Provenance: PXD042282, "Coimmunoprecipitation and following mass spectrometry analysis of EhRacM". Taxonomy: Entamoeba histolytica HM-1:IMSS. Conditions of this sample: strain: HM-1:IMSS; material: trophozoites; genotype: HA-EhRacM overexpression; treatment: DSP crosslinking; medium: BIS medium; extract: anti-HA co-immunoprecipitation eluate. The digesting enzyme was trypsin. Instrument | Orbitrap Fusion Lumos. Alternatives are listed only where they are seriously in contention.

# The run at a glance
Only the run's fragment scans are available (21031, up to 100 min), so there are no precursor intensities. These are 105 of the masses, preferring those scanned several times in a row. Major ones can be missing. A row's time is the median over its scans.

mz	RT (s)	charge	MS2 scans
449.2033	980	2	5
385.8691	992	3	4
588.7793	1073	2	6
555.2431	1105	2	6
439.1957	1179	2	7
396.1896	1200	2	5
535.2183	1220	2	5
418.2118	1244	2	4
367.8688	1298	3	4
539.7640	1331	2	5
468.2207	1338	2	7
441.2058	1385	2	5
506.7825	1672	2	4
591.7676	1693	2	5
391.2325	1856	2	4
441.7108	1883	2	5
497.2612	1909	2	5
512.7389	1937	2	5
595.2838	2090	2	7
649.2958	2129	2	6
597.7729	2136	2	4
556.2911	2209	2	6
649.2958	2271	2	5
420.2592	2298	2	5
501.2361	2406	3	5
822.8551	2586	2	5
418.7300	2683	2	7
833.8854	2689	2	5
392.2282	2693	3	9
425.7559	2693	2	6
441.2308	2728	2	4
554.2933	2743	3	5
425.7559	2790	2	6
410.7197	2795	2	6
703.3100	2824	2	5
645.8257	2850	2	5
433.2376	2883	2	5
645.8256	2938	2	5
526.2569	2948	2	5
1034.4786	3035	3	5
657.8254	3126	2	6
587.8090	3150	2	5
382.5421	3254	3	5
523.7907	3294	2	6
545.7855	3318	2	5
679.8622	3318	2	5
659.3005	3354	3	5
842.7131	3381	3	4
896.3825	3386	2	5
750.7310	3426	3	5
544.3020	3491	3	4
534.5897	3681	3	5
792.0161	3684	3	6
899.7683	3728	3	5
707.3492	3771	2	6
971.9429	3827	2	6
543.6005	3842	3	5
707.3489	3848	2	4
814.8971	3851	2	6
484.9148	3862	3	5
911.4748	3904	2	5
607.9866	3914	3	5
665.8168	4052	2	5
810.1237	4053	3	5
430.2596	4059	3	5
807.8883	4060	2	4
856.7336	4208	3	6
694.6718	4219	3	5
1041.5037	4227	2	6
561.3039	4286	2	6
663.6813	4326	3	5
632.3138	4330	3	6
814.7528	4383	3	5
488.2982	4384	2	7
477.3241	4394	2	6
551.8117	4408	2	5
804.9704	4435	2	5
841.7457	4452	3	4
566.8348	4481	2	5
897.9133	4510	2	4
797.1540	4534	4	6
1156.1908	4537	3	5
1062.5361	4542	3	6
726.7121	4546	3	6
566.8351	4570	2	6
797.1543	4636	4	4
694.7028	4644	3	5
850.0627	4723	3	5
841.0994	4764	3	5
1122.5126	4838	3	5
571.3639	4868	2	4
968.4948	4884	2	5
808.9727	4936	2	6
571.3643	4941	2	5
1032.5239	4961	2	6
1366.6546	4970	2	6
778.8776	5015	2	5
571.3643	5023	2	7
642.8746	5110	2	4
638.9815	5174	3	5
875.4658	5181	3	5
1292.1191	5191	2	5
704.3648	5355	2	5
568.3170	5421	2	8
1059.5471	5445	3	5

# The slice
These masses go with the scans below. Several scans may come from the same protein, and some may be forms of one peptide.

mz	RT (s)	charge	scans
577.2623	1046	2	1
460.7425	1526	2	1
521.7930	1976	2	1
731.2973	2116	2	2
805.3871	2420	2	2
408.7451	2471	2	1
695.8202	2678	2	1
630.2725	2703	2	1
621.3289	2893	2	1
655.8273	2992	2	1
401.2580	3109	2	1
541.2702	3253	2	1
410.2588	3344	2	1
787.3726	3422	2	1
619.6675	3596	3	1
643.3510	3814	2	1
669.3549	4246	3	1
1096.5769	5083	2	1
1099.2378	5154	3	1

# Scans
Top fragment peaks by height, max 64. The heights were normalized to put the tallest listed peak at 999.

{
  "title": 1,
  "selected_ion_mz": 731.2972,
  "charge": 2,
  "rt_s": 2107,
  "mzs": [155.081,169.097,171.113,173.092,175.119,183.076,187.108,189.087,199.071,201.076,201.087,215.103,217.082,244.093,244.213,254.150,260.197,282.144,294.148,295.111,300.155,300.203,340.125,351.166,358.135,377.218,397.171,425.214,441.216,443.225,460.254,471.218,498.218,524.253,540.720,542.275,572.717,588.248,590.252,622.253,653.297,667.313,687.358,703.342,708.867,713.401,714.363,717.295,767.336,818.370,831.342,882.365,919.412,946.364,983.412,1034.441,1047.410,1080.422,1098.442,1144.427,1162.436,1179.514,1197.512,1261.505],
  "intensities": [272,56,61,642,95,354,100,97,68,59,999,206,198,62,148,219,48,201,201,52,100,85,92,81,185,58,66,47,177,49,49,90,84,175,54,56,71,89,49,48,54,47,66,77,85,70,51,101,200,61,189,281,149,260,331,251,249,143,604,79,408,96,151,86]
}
Annotated peaks:
- 294.148: y2 +M(ox)K
- 441.216: y3 +F
- 588.248: y4 +M(ox)
- 717.295: y5 +E
- 831.342: y6 +N
- 946.364: y7 +D
- 1047.410: y8 +T
- 1162.436: y9 +D
- 1261.505: y10 +V
- 201.087: b2 +EA
- 300.155: b3 +V
- 377.218: y3-64
- 524.253: y4-64
- 653.297: y5-64
- 767.336: y6-64
- 882.365: y7-64
- 983.412: y8-64
- 1098.442: y9-64
- 1144.427: y9-18
- 572.717: y9-18^2+
- 1197.512: y10-64
- 622.253: y10-18^2+
- 183.076: b2-18
- 282.144: b3-18
- 397.171: b4-18
- 498.218: b5-18
- 173.092: a2
- 171.113: int. AV
- 187.108: int. VD-28
- 189.087: int. DT-28
- 199.071: int. DT-18
- 215.103: int. VD
- 217.082: int. DT
- 244.093: int. NE
- 295.111: int. M(ox)F
Leading candidate: EAVDTDNEM(ox)FM(ox)K
Match probability: 99%
Source protein: Uncharacterized protein (EHI_167700, C4M7Z1)

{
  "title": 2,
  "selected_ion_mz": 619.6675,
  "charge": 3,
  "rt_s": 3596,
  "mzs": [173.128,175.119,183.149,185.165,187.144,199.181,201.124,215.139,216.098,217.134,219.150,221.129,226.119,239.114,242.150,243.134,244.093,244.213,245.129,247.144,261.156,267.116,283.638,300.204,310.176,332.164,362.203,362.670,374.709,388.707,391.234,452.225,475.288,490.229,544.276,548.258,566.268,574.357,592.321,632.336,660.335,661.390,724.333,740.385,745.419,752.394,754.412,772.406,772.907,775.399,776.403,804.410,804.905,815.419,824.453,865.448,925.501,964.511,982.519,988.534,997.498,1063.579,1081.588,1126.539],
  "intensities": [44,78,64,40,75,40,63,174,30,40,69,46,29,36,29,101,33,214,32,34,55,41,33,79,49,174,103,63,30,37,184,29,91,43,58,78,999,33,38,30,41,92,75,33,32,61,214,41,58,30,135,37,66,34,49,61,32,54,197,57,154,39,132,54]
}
Annotated peaks:
- 261.156: y2 +NK
- 362.203: y3 +T
- 475.288: y4 +I
- 574.357: y5 +V
- 661.390: y6 +S
- 824.453: y7 +Y
- 925.501: y8 +T
- 982.519: y9 +G
- 1081.588: y10 +V
- 239.114: b2 +HT
- 452.225: b5 +VGG
- 566.268: b6 +N
- 283.638: b6^2+
- 332.164: b7^2+ +P
- 776.403: b8 +L
- 388.707: b8^2+
- 964.511: y9-18
- 1063.579: y10-18
- 548.258: b6-18
- 173.128: int. TV-28
- 187.144: int. IT-28
- 201.124: int. TV
- 215.139: int. IT
- 216.098: int. TN
Leading candidate: HTVGGNPLVGTYSVITNK
Match probability: 99%
Source protein: Eukaryotic translation initiation factor 6 (EIF6, C4M2Q1)

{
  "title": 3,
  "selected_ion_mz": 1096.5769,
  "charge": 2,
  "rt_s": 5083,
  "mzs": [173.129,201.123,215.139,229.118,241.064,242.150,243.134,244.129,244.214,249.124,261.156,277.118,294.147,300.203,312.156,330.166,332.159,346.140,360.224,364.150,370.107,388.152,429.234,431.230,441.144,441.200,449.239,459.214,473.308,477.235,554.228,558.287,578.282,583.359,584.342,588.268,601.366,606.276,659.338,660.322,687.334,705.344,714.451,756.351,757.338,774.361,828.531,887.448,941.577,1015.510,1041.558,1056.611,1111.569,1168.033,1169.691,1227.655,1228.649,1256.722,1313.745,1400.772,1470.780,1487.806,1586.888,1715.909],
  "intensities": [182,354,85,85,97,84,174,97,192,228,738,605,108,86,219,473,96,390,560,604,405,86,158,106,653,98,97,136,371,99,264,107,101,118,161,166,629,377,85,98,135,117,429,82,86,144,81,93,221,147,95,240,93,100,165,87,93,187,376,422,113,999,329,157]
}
Annotated peaks:
- 261.156: y2 +NK
- 360.224: y3 +V
- 473.308: y4 +I
- 601.366: y5 +Q
- 714.451: y6 +I
- 941.577: y8 +NI
- 1056.611: y9 +D
- 1169.691: y10 +L
- 1256.722: y11 +S
- 1313.745: y12 +G
- 1400.772: y13 +S
- 1487.806: y14 +S
- 1586.888: y15 +V
- 1715.909: y16 +E
- 277.118: b2 +FE
- 364.150: b3 +S
- 477.235: b4 +L
- 606.276: b5 +E
- 705.344: b6 +V
- 244.129: y2-17
- 584.342: y5-17
- 1470.780: y14-17
- 346.140: b3-18
- 588.268: b5-18
- 687.334: b6-18
- 774.361: b7-18
- 249.124: a2
- 449.239: a4
- 578.282: a5
- 173.129: int. SL-28
- 201.123: int. SL
- 215.139: int. LE-28
- 229.118: int. EV
- 242.150: int. IQ
- 243.134: int. LE
- 312.156: int. ESL-18
- 330.166: int. ESL
- 429.234: int. SLEV
Leading candidate: FESLEVSSGSLDNIIQIVNK
Match probability: 99%
Source protein: Uncharacterized protein (EHI_167700, C4M7Z1)

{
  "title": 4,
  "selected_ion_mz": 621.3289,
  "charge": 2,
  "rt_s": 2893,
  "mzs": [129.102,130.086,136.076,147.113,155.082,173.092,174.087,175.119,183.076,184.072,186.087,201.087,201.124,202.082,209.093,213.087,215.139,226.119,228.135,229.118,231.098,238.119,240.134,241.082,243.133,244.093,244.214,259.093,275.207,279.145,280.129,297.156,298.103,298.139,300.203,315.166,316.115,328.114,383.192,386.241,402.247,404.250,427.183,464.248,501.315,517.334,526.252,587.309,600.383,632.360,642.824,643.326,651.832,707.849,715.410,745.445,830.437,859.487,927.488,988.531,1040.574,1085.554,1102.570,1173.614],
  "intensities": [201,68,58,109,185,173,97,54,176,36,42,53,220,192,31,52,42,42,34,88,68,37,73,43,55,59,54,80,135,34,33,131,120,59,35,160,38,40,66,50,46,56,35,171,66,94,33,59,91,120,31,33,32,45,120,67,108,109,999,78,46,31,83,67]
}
Annotated peaks:
- 175.119: y1 +R
- 402.247: y3 +VQ
- 501.315: y4 +V
- 600.383: y5 +V
- 715.410: y6 +D
- 830.437: y7 +D
- 927.488: y8 +P
- 464.248: y8^2+
- 1040.574: y9 +L
- 202.082: b2 +NS
- 315.166: b3 +L
- 184.072: b2-18
- 297.156: b3-18
- 298.139: b3-17
- 174.087: a2
- 328.114: int. PDD
- 427.183: int. PDDV
- 526.252: int. PDDVV
Leading candidate: NSLPDDVVVQR
Match probability: 99%
Source protein: Eukaryotic translation initiation factor 6 (EIF6, C4M2Q1)
Probable co-eluting peptide: EADLEEANENLDIEKK/3 at m/z 620.63, with y1 147.113, b2 201.087, y2 275.207, b3 316.115, y3 404.250, y4 517.334, y5 632.360, y6 745.445, y7 859.487, y8 988.531, y9 1102.570, y10 1173.614

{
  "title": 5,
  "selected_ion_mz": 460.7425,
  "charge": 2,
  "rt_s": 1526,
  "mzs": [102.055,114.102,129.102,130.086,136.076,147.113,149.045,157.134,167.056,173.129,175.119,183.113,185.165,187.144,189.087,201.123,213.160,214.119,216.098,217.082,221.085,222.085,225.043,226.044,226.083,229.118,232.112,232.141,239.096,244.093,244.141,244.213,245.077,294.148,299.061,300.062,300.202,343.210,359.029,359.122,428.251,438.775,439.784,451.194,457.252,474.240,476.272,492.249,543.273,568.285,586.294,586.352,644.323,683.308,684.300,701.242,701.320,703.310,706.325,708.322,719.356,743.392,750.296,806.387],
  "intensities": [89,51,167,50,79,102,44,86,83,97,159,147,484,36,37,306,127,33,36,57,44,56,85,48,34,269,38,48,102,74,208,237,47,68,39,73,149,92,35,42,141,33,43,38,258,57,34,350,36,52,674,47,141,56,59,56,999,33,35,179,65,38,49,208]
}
Annotated peaks:
- 147.113: y1 +K
- 294.148: y2 +M(ox)
- 492.249: y4 +PT
- 708.322: y6 +TD
- 213.160: b2 +IV
- 129.102: y1-18
- 130.086: y1-17
- 428.251: y4-64
- 474.240: y4-18
- 644.323: y6-64
- 743.392: y7-64
- 185.165: a2
Leading candidate: IVTDPTM(ox)K
Match probability: 98%
Source protein: Uncharacterized protein (EHI_167700, C4M7Z1)

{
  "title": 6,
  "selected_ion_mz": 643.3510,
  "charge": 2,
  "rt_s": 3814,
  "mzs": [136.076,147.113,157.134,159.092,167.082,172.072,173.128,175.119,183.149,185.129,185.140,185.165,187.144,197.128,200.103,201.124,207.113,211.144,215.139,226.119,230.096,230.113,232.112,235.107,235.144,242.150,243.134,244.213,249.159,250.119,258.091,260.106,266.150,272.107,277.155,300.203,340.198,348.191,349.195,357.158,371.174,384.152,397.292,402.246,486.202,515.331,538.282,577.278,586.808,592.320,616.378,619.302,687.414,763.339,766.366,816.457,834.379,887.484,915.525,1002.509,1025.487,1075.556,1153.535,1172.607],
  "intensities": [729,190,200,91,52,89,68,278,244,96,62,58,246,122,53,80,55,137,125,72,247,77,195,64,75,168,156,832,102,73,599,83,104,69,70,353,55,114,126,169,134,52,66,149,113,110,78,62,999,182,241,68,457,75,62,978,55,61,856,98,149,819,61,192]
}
Annotated peaks:
- 175.119: y1 +R
- 402.246: y4 +GGL
- 515.331: y5 +I
- 616.378: y6 +T
- 687.414: y7 +A
- 816.457: y8 +E
- 915.525: y9 +V
- 1075.556: y10 +C(cam)
- 538.282: y10^2+
- 1172.607: y11 +P
- 586.808: y11^2+
- 211.144: b2 +IP
- 371.174: b3 +C(cam)
- 183.149: a2
- 187.144: int. TI-28
- 197.128: int. TI-18
- 215.139: int. TI
- 230.096: int. PC(cam)-28
- 232.112: int. C(cam)V-28
- 258.091: int. PC(cam)
- 260.106: int. C(cam)V
- 357.158: int. PC(cam)V
- 486.202: int. PC(cam)VE
Leading candidate: IPC(cam)VEATIGGLR
Match probability: 99%
Source protein: Eukaryotic translation initiation factor 6 (EIF6, C4M2Q1)

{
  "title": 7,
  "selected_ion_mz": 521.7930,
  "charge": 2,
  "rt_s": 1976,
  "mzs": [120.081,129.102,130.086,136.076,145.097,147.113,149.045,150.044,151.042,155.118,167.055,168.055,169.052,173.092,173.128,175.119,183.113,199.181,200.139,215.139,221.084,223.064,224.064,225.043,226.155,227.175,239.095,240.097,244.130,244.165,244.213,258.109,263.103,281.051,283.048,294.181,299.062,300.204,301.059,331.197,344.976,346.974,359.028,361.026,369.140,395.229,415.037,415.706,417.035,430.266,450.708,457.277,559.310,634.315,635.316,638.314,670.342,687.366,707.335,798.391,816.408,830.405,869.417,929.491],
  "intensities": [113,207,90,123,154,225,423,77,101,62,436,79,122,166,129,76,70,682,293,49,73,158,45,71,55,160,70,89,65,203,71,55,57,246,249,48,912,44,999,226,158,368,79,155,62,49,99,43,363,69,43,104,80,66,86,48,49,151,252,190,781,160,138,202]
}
Annotated peaks:
- 147.113: y1 +K
- 244.165: y2 +P
- 331.197: y3 +S
- 430.266: y4 +V
- 559.310: y5 +E
- 687.366: y6 +Q
- 816.408: y7 +E
- 929.491: y8 +I
- 227.175: b2 +II
- 129.102: y1-18
- 130.086: y1-17
- 226.155: y2-18
- 670.342: y6-17
- 798.391: y7-18
- 199.181: a2
Leading candidate: IIEQEVSPK
Match probability: 99%
Source protein: Eukaryotic translation initiation factor 6 (EIF6, C4M2Q1)

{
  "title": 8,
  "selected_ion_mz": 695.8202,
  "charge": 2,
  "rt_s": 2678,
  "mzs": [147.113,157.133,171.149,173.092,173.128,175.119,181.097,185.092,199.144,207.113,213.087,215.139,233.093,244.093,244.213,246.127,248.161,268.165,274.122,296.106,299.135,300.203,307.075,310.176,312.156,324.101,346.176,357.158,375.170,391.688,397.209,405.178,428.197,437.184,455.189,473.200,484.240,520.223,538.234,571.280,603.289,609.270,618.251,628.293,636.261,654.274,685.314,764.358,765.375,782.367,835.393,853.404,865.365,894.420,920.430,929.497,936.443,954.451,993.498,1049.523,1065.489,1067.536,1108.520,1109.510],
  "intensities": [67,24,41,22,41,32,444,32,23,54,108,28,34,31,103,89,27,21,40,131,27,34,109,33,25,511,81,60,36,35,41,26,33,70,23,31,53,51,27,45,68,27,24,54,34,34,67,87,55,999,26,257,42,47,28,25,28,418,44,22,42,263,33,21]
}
Annotated peaks:
- 147.113: y1 +K
- 310.176: y2 +Y
- 397.209: y3 +S
- 484.240: y4 +S
- 628.293: y6 +GS
- 685.314: y7 +G
- 782.367: y8 +P
- 391.688: y8^2+
- 853.404: y9 +A
- 954.451: y10 +T
- 1067.536: y11 +I
- 324.101: b2 +YC(cam)
- 437.184: b3 +I
- 538.234: b4 +T
- 609.270: b5 +A
- 764.358: y8-18
- 835.393: y9-18
- 936.443: y10-18
- 1049.523: y11-18
- 520.223: b4-18
- 296.106: a2
- 173.092: int. TA
- 215.139: int. IT
- 246.127: int. C(cam)I-28
- 274.122: int. C(cam)I
- 299.135: int. PGGS
- 357.158: int. C(cam)IT-18
- 375.170: int. C(cam)IT
- 473.200: int. PGGSSS
Leading candidate: YC(cam)ITAPGGSSSYK
Match probability: 99%
Source protein: Eukaryotic translation initiation factor 6 (EIF6, C4M2Q1)

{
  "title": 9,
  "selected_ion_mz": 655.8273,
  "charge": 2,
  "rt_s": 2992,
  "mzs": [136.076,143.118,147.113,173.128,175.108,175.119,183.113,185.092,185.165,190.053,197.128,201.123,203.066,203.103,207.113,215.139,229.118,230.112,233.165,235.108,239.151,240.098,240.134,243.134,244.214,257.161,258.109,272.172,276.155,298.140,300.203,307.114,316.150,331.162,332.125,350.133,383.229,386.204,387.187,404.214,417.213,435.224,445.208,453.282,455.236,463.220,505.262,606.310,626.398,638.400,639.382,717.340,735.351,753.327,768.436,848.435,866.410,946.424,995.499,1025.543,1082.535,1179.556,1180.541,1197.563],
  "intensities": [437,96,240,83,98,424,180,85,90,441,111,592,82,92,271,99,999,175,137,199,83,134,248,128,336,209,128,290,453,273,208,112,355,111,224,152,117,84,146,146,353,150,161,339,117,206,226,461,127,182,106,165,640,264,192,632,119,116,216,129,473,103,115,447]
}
Annotated peaks:
- 276.155: y2 +KE
- 404.214: y3 +Q
- 505.262: y4 +T
- 606.310: y5 +T
- 735.351: y6 +E
- 848.435: y7 +I
- 995.499: y8 +F
- 1082.535: y9 +S
- 1197.563: y10 +D
- 229.118: b2 +ID
- 316.150: b3 +S
- 463.220: b4 +F
- 386.204: y3-18
- 387.187: y3-17
- 717.340: y6-18
- 1179.556: y10-18
- 1180.541: y10-17
- 298.140: b3-18
- 445.208: b4-18
- 201.123: a2
- 435.224: a4
- 175.108: int. TT-28
- 185.092: int. TT-18
- 203.066: int. DS
- 203.103: int. TT
- 207.113: int. SF-28
- 215.139: int. IE-28
- 230.112: int. TQ
- 235.108: int. SF
- 243.134: int. IE
- 257.161: int. QK
- 331.162: int. TTQ
- 332.125: int. DSF-18
- 350.133: int. DSF
Leading candidate: IDSFIETTQKE
Match probability: 99%
Source protein: Uncharacterized protein (EHI_167700, C4M7Z1)

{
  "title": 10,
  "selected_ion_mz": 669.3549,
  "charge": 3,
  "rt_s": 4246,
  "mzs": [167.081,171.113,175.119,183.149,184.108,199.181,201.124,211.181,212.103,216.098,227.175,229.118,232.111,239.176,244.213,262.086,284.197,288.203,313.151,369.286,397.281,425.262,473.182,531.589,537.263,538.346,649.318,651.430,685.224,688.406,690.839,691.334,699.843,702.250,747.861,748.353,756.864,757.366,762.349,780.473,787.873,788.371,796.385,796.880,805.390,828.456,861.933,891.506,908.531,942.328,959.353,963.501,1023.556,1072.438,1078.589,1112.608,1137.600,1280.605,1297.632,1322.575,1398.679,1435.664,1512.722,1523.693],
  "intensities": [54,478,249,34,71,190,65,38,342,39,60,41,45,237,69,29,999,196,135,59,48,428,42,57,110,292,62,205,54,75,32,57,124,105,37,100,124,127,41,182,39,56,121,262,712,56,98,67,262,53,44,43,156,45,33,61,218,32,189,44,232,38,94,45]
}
Annotated peaks:
- 175.119: y1 +R
- 288.203: y2 +L
- 425.262: y3 +H
- 538.346: y4 +L
- 651.430: y5 +L
- 780.473: y6 +E
- 908.531: y7 +Q
- 1023.556: y8 +D
- 1137.600: y9 +N
- 1297.632: y10 +C(cam)
- 649.318: y10^2+
- 1398.679: y11 +T
- 699.843: y11^2+
- 1512.722: y12 +N
- 756.864: y12^2+
- 805.390: y13^2+ +P
- 861.933: y14^2+ +L
- 171.113: b2 +GL
- 284.197: b3 +L
- 397.281: b4 +L
- 891.506: y7-17
- 1280.605: y10-17
- 690.839: y11-18^2+
- 691.334: y11-17^2+
- 747.861: y12-18^2+
- 748.353: y12-17^2+
- 796.385: y13-18^2+
- 796.880: y13-17^2+
- 369.286: a4
- 184.108: int. PN-28
- 199.181: int. LL-28
- 212.103: int. PN
- 216.098: int. NT
- 227.175: int. LL
- 262.086: int. TC(cam)
- 313.151: int. PNT
- 473.182: int. PNTC(cam)
- 702.250: int. PNTC(cam)ND
- 757.366: y12^2+ M+1
Leading candidate: GLLLPNTC(cam)NDQELLHLR
Match probability: 99%
Source protein: Eukaryotic translation initiation factor 6 (EIF6, C4M2Q1)

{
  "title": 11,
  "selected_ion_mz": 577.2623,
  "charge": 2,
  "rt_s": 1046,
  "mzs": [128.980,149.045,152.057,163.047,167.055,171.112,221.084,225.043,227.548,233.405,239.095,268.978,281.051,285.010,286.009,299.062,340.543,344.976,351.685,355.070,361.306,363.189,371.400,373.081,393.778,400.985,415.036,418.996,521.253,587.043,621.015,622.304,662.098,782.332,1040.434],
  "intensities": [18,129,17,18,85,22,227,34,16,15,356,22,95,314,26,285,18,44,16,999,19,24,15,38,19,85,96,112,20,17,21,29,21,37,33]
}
Annotated peaks:
- 363.189: y3 +SEK
- 521.253: y5 +GT
- 622.304: y6 +T
- 782.332: y7 +C(cam)
- 1040.434: y10 +GSN
- 171.112: b2 +LG
Leading candidate: LGSNC(cam)TGTSEK
Match probability: 90%
Source protein: Uncharacterized protein (EHI_167700, C4M7Z1)

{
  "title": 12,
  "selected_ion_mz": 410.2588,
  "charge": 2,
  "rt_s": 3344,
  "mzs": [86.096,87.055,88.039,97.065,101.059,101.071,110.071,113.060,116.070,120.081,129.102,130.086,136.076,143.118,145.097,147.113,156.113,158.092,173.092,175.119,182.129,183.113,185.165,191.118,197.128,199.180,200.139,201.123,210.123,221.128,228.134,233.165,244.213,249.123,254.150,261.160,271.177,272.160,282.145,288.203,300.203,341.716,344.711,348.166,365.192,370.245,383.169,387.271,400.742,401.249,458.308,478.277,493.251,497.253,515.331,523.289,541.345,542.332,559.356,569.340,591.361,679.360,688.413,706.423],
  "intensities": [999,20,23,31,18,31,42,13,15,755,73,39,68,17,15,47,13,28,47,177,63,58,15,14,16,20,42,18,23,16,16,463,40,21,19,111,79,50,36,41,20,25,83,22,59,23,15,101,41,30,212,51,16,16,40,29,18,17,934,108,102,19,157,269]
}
Annotated peaks:
- 175.119: y1 +R
- 288.203: y2 +I
- 387.271: y3 +V
- 458.308: y4 +A
- 559.356: y5 +T
- 706.423: y6 +F
- 261.160: b2 +LF
- 158.092: y1-17
- 271.177: y2-17
- 370.245: y3-17
- 541.345: y5-18
- 542.332: y5-17
- 688.413: y6-18
- 344.711: y6-18^2+
- 233.165: a2
- 401.249: parent-18^2+
- 145.097: int. TA-28
- 173.092: int. TA
- 221.128: int. FT-28
- 249.123: int. FT
- 254.150: int. TAV-18
- 272.160: int. TAV
- 86.096: imm L/I
- 120.081: imm F
Leading candidate: LFTAVIR
Match probability: 99%
Source protein: Uncharacterized protein (EHI_167700, C4M7Z1)

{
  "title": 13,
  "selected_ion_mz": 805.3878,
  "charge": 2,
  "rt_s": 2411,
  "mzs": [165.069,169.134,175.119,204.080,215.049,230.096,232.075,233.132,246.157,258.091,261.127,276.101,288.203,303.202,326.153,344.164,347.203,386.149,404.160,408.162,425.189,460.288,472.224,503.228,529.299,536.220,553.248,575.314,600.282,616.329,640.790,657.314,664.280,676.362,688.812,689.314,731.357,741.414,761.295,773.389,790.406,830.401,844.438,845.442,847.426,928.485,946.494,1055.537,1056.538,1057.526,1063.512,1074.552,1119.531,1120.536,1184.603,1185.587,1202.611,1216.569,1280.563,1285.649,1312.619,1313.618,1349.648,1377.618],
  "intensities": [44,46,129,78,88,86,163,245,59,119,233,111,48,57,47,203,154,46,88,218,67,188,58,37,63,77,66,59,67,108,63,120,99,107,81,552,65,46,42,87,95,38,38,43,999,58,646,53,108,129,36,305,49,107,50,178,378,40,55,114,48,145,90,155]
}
Annotated peaks:
- 175.119: y1 +R
- 246.157: y2 +A
- 347.203: y3 +T
- 460.288: y4 +I
- 575.314: y5 +D
- 676.362: y6 +T
- 790.406: y7 +N
- 847.426: y8 +G
- 946.494: y9 +V
- 1074.552: y10 +Q
- 1202.611: y11 +Q
- 1349.648: y12 +M(ox)
- 261.127: b2 +M(ox)L
- 408.162: b3 +M(ox)
- 536.220: b4 +Q
- 664.280: b5 +Q
- 830.401: y8-17
- 928.485: y9-18
- 1056.538: y10-18
- 1057.526: y10-17
- 1184.603: y11-18
- 1185.587: y11-17
- 1285.649: y12-64
- 344.164: b3-64
- 472.224: b4-64
- 600.282: b5-64
- 233.132: a2
- 773.389: parent-64^2+
- 276.101: int. M(ox)Q
- 404.160: int. M(ox)QQ
- 503.228: int. M(ox)QQV
Leading candidate: M(ox)LM(ox)QQVGNTDITAR
Match probability: 99%
Source protein: Uncharacterized protein (EHI_167700, C4M7Z1)
Probable co-eluting peptide: AC(cam)PC(cam)GAM(ox)LDSPEGVK/2 at m/z 804.35, with b2 232.075, y3 303.202, y5 529.299, y6 616.329, y7 731.357, y8 844.438, y11 1119.531

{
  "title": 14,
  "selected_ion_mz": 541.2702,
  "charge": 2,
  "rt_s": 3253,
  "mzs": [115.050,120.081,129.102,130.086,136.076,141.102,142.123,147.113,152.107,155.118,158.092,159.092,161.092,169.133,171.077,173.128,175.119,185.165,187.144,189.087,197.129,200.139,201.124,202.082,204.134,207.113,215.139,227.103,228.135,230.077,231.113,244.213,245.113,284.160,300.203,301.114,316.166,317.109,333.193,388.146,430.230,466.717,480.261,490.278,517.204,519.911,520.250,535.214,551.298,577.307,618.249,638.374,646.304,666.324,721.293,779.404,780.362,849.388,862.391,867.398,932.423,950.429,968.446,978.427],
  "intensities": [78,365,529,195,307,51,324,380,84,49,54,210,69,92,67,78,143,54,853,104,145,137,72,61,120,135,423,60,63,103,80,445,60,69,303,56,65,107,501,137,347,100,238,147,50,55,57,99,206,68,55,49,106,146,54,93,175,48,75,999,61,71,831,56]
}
Annotated peaks:
- 147.113: y1 +K
- 333.193: y2 +W
- 480.261: y3 +F
- 551.298: y4 +A
- 666.324: y5 +D
- 780.362: y6 +N
- 867.398: y7 +S
- 968.446: y8 +T
- 215.139: b2 +IT
- 129.102: y1-18
- 130.086: y1-17
- 316.166: y2-17
- 849.388: y7-18
- 950.429: y8-18
- 197.129: b2-18
- 284.160: b3-18
- 187.144: a2
- 161.092: int. TS-28
- 171.077: int. TS-18
- 189.087: int. TS
- 202.082: int. SN
- 301.114: int. NDA
- 317.109: int. SND
- 388.146: int. SNDA
- 120.081: imm F
- 159.092: imm W
Leading candidate: ITSNDAFWK
Match probability: 99%
Source protein: Uncharacterized protein (EHI_167700, C4M7Z1)
Probable co-eluting peptide: GGDEFKVEITDPEGK/3 at m/z 540.93, with b2 115.050, y2 204.134, b3 230.077, y4 430.230, y6 646.304, b8 862.391

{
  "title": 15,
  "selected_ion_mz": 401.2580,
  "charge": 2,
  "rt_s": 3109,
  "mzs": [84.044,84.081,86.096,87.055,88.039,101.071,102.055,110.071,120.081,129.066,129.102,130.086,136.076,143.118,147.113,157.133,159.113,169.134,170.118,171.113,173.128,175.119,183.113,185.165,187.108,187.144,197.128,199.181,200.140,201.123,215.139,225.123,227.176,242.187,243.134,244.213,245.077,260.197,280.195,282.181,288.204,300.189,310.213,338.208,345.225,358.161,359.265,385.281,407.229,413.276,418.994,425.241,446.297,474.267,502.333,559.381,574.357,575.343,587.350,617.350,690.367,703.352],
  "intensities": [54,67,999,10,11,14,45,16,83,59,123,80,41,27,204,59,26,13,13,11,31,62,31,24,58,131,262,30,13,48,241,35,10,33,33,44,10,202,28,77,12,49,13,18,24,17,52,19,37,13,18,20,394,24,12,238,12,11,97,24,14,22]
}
Annotated peaks:
- 147.113: y1 +K
- 260.197: y2 +I
- 359.265: y3 +V
- 446.297: y4 +S
- 559.381: y5 +I
- 280.195: y5^2+
- 243.134: b2 +EI
- 129.102: y1-18
- 130.086: y1-17
- 242.187: y2-18
- 225.123: b2-18
- 338.208: b3-18
- 425.241: b4-18
- 102.055: a1
- 215.139: a2
- 159.113: int. SV-28
- 173.128: int. IS-28
- 183.113: int. IS-18
- 187.108: int. SV
- 199.181: int. II-28
- 201.123: int. IS
- 227.176: int. II
- 282.181: int. ISV-18
- 300.189: int. ISV
- 413.276: int. IISV
- 84.044: imm E-18
- 84.081: imm K-17
- 86.096: imm L/I
Leading candidate: EIISVIK
Match probability: 85%
Source protein: Uncharacterized protein (EHI_167700, C4M7Z1)

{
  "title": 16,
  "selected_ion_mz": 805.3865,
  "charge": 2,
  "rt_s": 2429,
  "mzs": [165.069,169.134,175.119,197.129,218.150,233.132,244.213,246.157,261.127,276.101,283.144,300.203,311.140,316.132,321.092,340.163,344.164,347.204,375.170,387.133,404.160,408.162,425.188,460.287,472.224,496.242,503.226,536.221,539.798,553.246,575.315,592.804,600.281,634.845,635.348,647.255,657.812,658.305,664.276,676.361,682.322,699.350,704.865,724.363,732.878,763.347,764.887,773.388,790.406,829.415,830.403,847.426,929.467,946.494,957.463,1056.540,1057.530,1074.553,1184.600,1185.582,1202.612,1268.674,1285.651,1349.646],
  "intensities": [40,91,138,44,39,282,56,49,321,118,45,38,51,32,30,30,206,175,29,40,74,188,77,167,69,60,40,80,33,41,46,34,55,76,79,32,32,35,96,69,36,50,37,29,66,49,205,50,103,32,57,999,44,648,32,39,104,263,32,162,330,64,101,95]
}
The same precursor as scan 13 and at about the same time. Recurring here: scan 13's y5, y6, y7, y8, y9, y10, y11 and y12.
Annotated peaks:
- 175.119: y1 +R
- 246.157: y2 +A
- 347.204: y3 +T
- 460.287: y4 +I
- 575.315: y5 +D
- 676.361: y6 +T
- 790.406: y7 +N
- 847.426: y8 +G
- 946.494: y9 +V
- 1074.553: y10 +Q
- 1202.612: y11 +Q
- 1349.646: y12 +M(ox)
- 261.127: b2 +M(ox)L
- 408.162: b3 +M(ox)
- 536.221: b4 +Q
- 664.276: b5 +Q
- 763.347: b6 +V
- 829.415: y8-18
- 830.403: y8-17
- 929.467: y9-17
- 1056.540: y10-18
- 1057.530: y10-17
- 1184.600: y11-18
- 1185.582: y11-17
- 592.804: y11-18^2+
- 1285.651: y12-64
- 197.129: b2-64
- 344.164: b3-64
- 472.224: b4-64
- 600.281: b5-64
- 647.255: b5-17
- 699.350: b6-64
- 233.132: a2
- 773.388: parent-64^2+
- 276.101: int. M(ox)Q
- 404.160: int. M(ox)QQ
- 503.226: int. M(ox)QQV
Leading candidate: M(ox)LM(ox)QQVGNTDITAR
Match probability: 99%
Source protein: Uncharacterized protein (EHI_167700, C4M7Z1)

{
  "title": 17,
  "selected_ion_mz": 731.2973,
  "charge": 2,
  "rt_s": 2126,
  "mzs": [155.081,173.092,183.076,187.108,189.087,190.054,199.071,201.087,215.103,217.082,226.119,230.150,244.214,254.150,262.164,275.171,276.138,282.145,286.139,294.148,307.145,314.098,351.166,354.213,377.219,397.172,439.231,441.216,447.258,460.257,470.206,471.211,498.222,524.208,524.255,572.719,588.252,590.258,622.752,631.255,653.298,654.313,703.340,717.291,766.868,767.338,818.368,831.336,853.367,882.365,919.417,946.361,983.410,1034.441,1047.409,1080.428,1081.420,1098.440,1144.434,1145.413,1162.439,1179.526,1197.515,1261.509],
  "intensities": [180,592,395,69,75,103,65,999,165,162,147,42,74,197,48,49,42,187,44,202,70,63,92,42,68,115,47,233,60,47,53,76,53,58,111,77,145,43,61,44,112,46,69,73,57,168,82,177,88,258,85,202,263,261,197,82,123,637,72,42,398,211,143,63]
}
The same precursor as scan 1 and at about the same time. Shared peaks include scan 1's y3, y4, y5, y6, y7, y8, y9 and y10.
Annotated peaks:
- 294.148: y2 +M(ox)K
- 441.216: y3 +F
- 588.252: y4 +M(ox)
- 717.291: y5 +E
- 831.336: y6 +N
- 946.361: y7 +D
- 1047.409: y8 +T
- 524.208: y8^2+
- 1162.439: y9 +D
- 1261.509: y10 +V
- 201.087: b2 +EA
- 631.255: b6
- 230.150: y2-64
- 276.138: y2-18
- 377.219: y3-64
- 524.255: y4-64
- 653.298: y5-64
- 767.338: y6-64
- 882.365: y7-64
- 983.410: y8-64
- 1098.440: y9-64
- 1144.434: y9-18
- 1145.413: y9-17
- 572.719: y9-18^2+
- 1197.515: y10-64
- 183.076: b2-18
- 282.145: b3-18
- 397.172: b4-18
- 498.222: b5-18
- 173.092: a2
- 187.108: int. VD-28
- 189.087: int. DT-28
- 199.071: int. DT-18
- 215.103: int. VD
- 217.082: int. DT
- 286.139: int. AVD
Leading candidate: EAVDTDNEM(ox)FM(ox)K
Match probability: 99%
Source protein: Uncharacterized protein (EHI_167700, C4M7Z1)

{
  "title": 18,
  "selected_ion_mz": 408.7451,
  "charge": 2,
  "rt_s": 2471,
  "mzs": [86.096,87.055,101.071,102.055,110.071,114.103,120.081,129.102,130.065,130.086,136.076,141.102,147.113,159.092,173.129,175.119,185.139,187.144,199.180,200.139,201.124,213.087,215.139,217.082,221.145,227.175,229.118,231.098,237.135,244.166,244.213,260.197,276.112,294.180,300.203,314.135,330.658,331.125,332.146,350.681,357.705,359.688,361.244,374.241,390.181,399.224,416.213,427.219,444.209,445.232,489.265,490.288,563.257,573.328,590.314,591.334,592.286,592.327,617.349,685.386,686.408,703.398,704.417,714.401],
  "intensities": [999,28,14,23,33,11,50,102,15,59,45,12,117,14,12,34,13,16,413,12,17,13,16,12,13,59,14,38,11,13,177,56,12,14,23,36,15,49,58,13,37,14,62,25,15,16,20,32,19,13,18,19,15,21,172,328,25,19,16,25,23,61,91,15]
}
Annotated peaks:
- 147.113: y1 +K
- 260.197: y2 +I
- 374.241: y3 +N
- 489.265: y4 +D
- 590.314: y5 +T
- 703.398: y6 +L
- 227.175: b2 +LL
- 129.102: y1-18
- 130.086: y1-17
- 685.386: y6-18
- 199.180: a2
- 187.144: int. LT-28
- 215.139: int. LT
- 217.082: int. TD
- 331.125: int. TDN
- 444.209: int. LTDN
- 86.096: imm L/I
- 87.055: imm N
Leading candidate: LLTDNIK
Match probability: 99%
Source protein: Uncharacterized protein (EHI_167700, C4M7Z1)

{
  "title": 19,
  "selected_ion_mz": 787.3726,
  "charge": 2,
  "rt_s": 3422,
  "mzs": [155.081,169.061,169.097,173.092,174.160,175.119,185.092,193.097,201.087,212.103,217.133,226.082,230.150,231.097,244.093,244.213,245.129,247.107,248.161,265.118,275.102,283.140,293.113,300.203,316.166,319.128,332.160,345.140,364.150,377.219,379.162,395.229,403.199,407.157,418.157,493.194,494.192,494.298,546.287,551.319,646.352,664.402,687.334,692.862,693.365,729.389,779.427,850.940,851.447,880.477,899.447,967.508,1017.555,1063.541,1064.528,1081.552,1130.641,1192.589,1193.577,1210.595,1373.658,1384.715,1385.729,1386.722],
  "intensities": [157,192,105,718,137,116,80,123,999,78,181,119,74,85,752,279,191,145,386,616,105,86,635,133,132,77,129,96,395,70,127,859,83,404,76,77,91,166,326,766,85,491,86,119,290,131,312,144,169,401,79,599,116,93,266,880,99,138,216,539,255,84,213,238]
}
Annotated peaks:
- 248.161: y2 +TK
- 395.229: y3 +F
- 494.298: y4 +V
- 551.319: y5 +G
- 664.402: y6 +I
- 779.427: y7 +D
- 880.477: y8 +T
- 967.508: y9 +S
- 1081.552: y10 +N
- 1210.595: y11 +E
- 1373.658: y12 +Y
- 687.334: y12^2+
- 201.087: b2 +AE
- 364.150: b3 +Y
- 493.194: b4 +E
- 230.150: y2-18
- 377.219: y3-18
- 1063.541: y10-18
- 1064.528: y10-17
- 1192.589: y11-18
- 1193.577: y11-17
- 173.092: a2
- 226.082: int. EN-18
- 244.093: int. EN
- 265.118: int. EY-28
- 275.102: int. EY-18
- 293.113: int. EY
- 407.157: int. YEN
- 418.157: int. NSTD
Leading candidate: AEYENSTDIGVFTK
Match probability: 99%
Source protein: Eukaryotic translation initiation factor 6 (EIF6, C4M2Q1)

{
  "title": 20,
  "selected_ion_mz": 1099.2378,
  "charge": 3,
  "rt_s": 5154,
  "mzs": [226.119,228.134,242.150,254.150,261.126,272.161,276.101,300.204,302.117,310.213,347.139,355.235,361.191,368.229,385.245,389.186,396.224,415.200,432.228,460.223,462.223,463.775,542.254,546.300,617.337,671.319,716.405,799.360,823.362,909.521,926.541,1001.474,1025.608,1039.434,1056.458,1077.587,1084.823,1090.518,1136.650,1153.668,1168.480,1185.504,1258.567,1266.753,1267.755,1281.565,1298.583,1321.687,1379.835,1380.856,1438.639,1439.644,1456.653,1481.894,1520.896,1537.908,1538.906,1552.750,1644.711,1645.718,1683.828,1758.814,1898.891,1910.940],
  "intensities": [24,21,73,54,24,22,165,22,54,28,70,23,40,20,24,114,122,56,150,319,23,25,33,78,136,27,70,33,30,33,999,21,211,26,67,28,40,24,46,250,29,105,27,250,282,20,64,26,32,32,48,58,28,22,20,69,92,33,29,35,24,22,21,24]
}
Annotated peaks:
- 546.300: y5
- 617.337: y6 +A
- 716.405: y7 +V
- 926.541: y9 +PL
- 463.775: y9^2+
- 1025.608: y10 +V
- 1153.668: y11 +Q
- 1266.753: y12 +L
- 1379.835: y13 +I
- 1537.908: y15 +GT
- 276.101: b3 +GAM(ox)
- 389.186: b4 +L
- 460.223: b5 +A
- 671.319: b7 +PN
- 1001.474: b10 +TTQ
- 1258.567: b12 +QE
- 1644.711: b15 +QEE
- 909.521: y9-17
- 1136.650: y11-17
- 396.224: b5-64
- 361.191: a4
- 432.228: a5
- 228.134: int. QV
- 242.150: int. LQ
- 254.150: int. IGT-18
- 261.126: int. M(ox)L
- 272.161: int. IGT
- 310.213: int. VPL
- 355.235: int. ILQ
- 385.245: int. IGTI
- 542.254: int. PNTTQ
- 1267.755: y12 M+1
- 1538.906: y15 M+1
- 1645.718: b15 M+1
Leading candidate: GAM(ox)LAPNTTQQEQEEIGTILQVPLVAGTVNR isolated at M+1
Match probability: 85%
Source protein: Eukaryotic translation initiation factor 6 (EIF6, C4M2Q1)

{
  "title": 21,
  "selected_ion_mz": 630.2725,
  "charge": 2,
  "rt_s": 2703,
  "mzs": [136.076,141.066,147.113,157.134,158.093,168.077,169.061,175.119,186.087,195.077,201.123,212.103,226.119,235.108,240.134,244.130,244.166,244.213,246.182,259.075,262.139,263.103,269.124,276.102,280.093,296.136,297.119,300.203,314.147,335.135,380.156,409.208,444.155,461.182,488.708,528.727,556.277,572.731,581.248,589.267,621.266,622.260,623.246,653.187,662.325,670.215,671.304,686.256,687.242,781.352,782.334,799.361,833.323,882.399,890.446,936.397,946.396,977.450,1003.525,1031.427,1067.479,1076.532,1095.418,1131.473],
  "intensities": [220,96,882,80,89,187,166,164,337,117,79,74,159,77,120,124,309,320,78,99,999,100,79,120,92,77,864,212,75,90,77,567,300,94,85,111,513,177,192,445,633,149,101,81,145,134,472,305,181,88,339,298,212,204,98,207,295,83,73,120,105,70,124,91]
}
Annotated peaks:
- 147.113: y1 +K
- 262.139: y2 +D
- 409.208: y3 +F
- 556.277: y4 +F
- 671.304: y5 +D
- 799.361: y6 +Q
- 946.396: y7 +M(ox)
- 1131.473: y9 +GQ
- 186.087: b2 +QG
- 314.147: b3 +Q
- 461.182: b4 +M(ox)
- 244.130: y2-18
- 781.352: y6-18
- 782.334: y6-17
- 882.399: y7-64
- 528.727: y8-18^2+
- 1067.479: y9-64
- 168.077: b2-18
- 169.061: b2-17
- 296.136: b3-18
- 297.119: b3-17
- 444.155: b4-17
- 686.256: b6-18
- 687.242: b6-17
- 833.323: b7-18
- 1095.418: b9-18
- 158.093: a2
- 621.266: parent-18^2+
- 235.108: int. DF-28
- 263.103: int. DF
- 276.102: int. QM(ox)
Leading candidate: QGQM(ox)QDFFDK
Match probability: 99%
Source protein: Uncharacterized protein (EHI_167700, C4M7Z1)

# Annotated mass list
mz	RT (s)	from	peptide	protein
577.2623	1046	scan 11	LGSNC(cam)TGTSEK	Uncharacterized protein (C4M7Z1)
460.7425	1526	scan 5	IVTDPTM(ox)K	Uncharacterized protein (C4M7Z1)
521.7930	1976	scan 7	IIEQEVSPK	EIF6
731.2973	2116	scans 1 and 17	EAVDTDNEM(ox)FM(ox)K	Uncharacterized protein (C4M7Z1)
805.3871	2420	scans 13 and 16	M(ox)LM(ox)QQVGNTDITAR	Uncharacterized protein (C4M7Z1)
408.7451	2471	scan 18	LLTDNIK	Uncharacterized protein (C4M7Z1)
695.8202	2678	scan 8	YC(cam)ITAPGGSSSYK	EIF6
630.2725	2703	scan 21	QGQM(ox)QDFFDK	Uncharacterized protein (C4M7Z1)
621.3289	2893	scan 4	NSLPDDVVVQR	EIF6
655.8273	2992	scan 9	IDSFIETTQKE	Uncharacterized protein (C4M7Z1)
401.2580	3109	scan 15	EIISVIK	Uncharacterized protein (C4M7Z1)
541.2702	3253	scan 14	ITSNDAFWK	Uncharacterized protein (C4M7Z1)
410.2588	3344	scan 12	LFTAVIR	Uncharacterized protein (C4M7Z1)
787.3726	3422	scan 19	AEYENSTDIGVFTK	EIF6
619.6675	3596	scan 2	HTVGGNPLVGTYSVITNK	EIF6
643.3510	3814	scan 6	IPC(cam)VEATIGGLR	EIF6
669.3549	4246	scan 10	GLLLPNTC(cam)NDQELLHLR	EIF6
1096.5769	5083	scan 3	FESLEVSSGSLDNIIQIVNK	Uncharacterized protein (C4M7Z1)
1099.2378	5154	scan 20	GAM(ox)LAPNTTQQEQEEIGTILQVPLVAGTVNR isolated at M+1	EIF6

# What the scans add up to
- Scans 1, 3, 5, 9, 11, 12, 13, 14, 15, 16, 17, 18 and 21: 11 peptides of Uncharacterized protein (EHI_167700, C4M7Z1). These scans cover residues 644-652, 670-688, 700-738, 830-846, 894-900, 916-929 and 1012-1022 of its 1022 residues.
- Scans 2, 4, 6, 7, 8, 10, 19 and 20: 8 peptides of Eukaryotic translation initiation factor 6 (EIF6, C4M2Q1). These scans cover residues 5-18, 23-56, 68-95 and 139-187 of its 239 residues.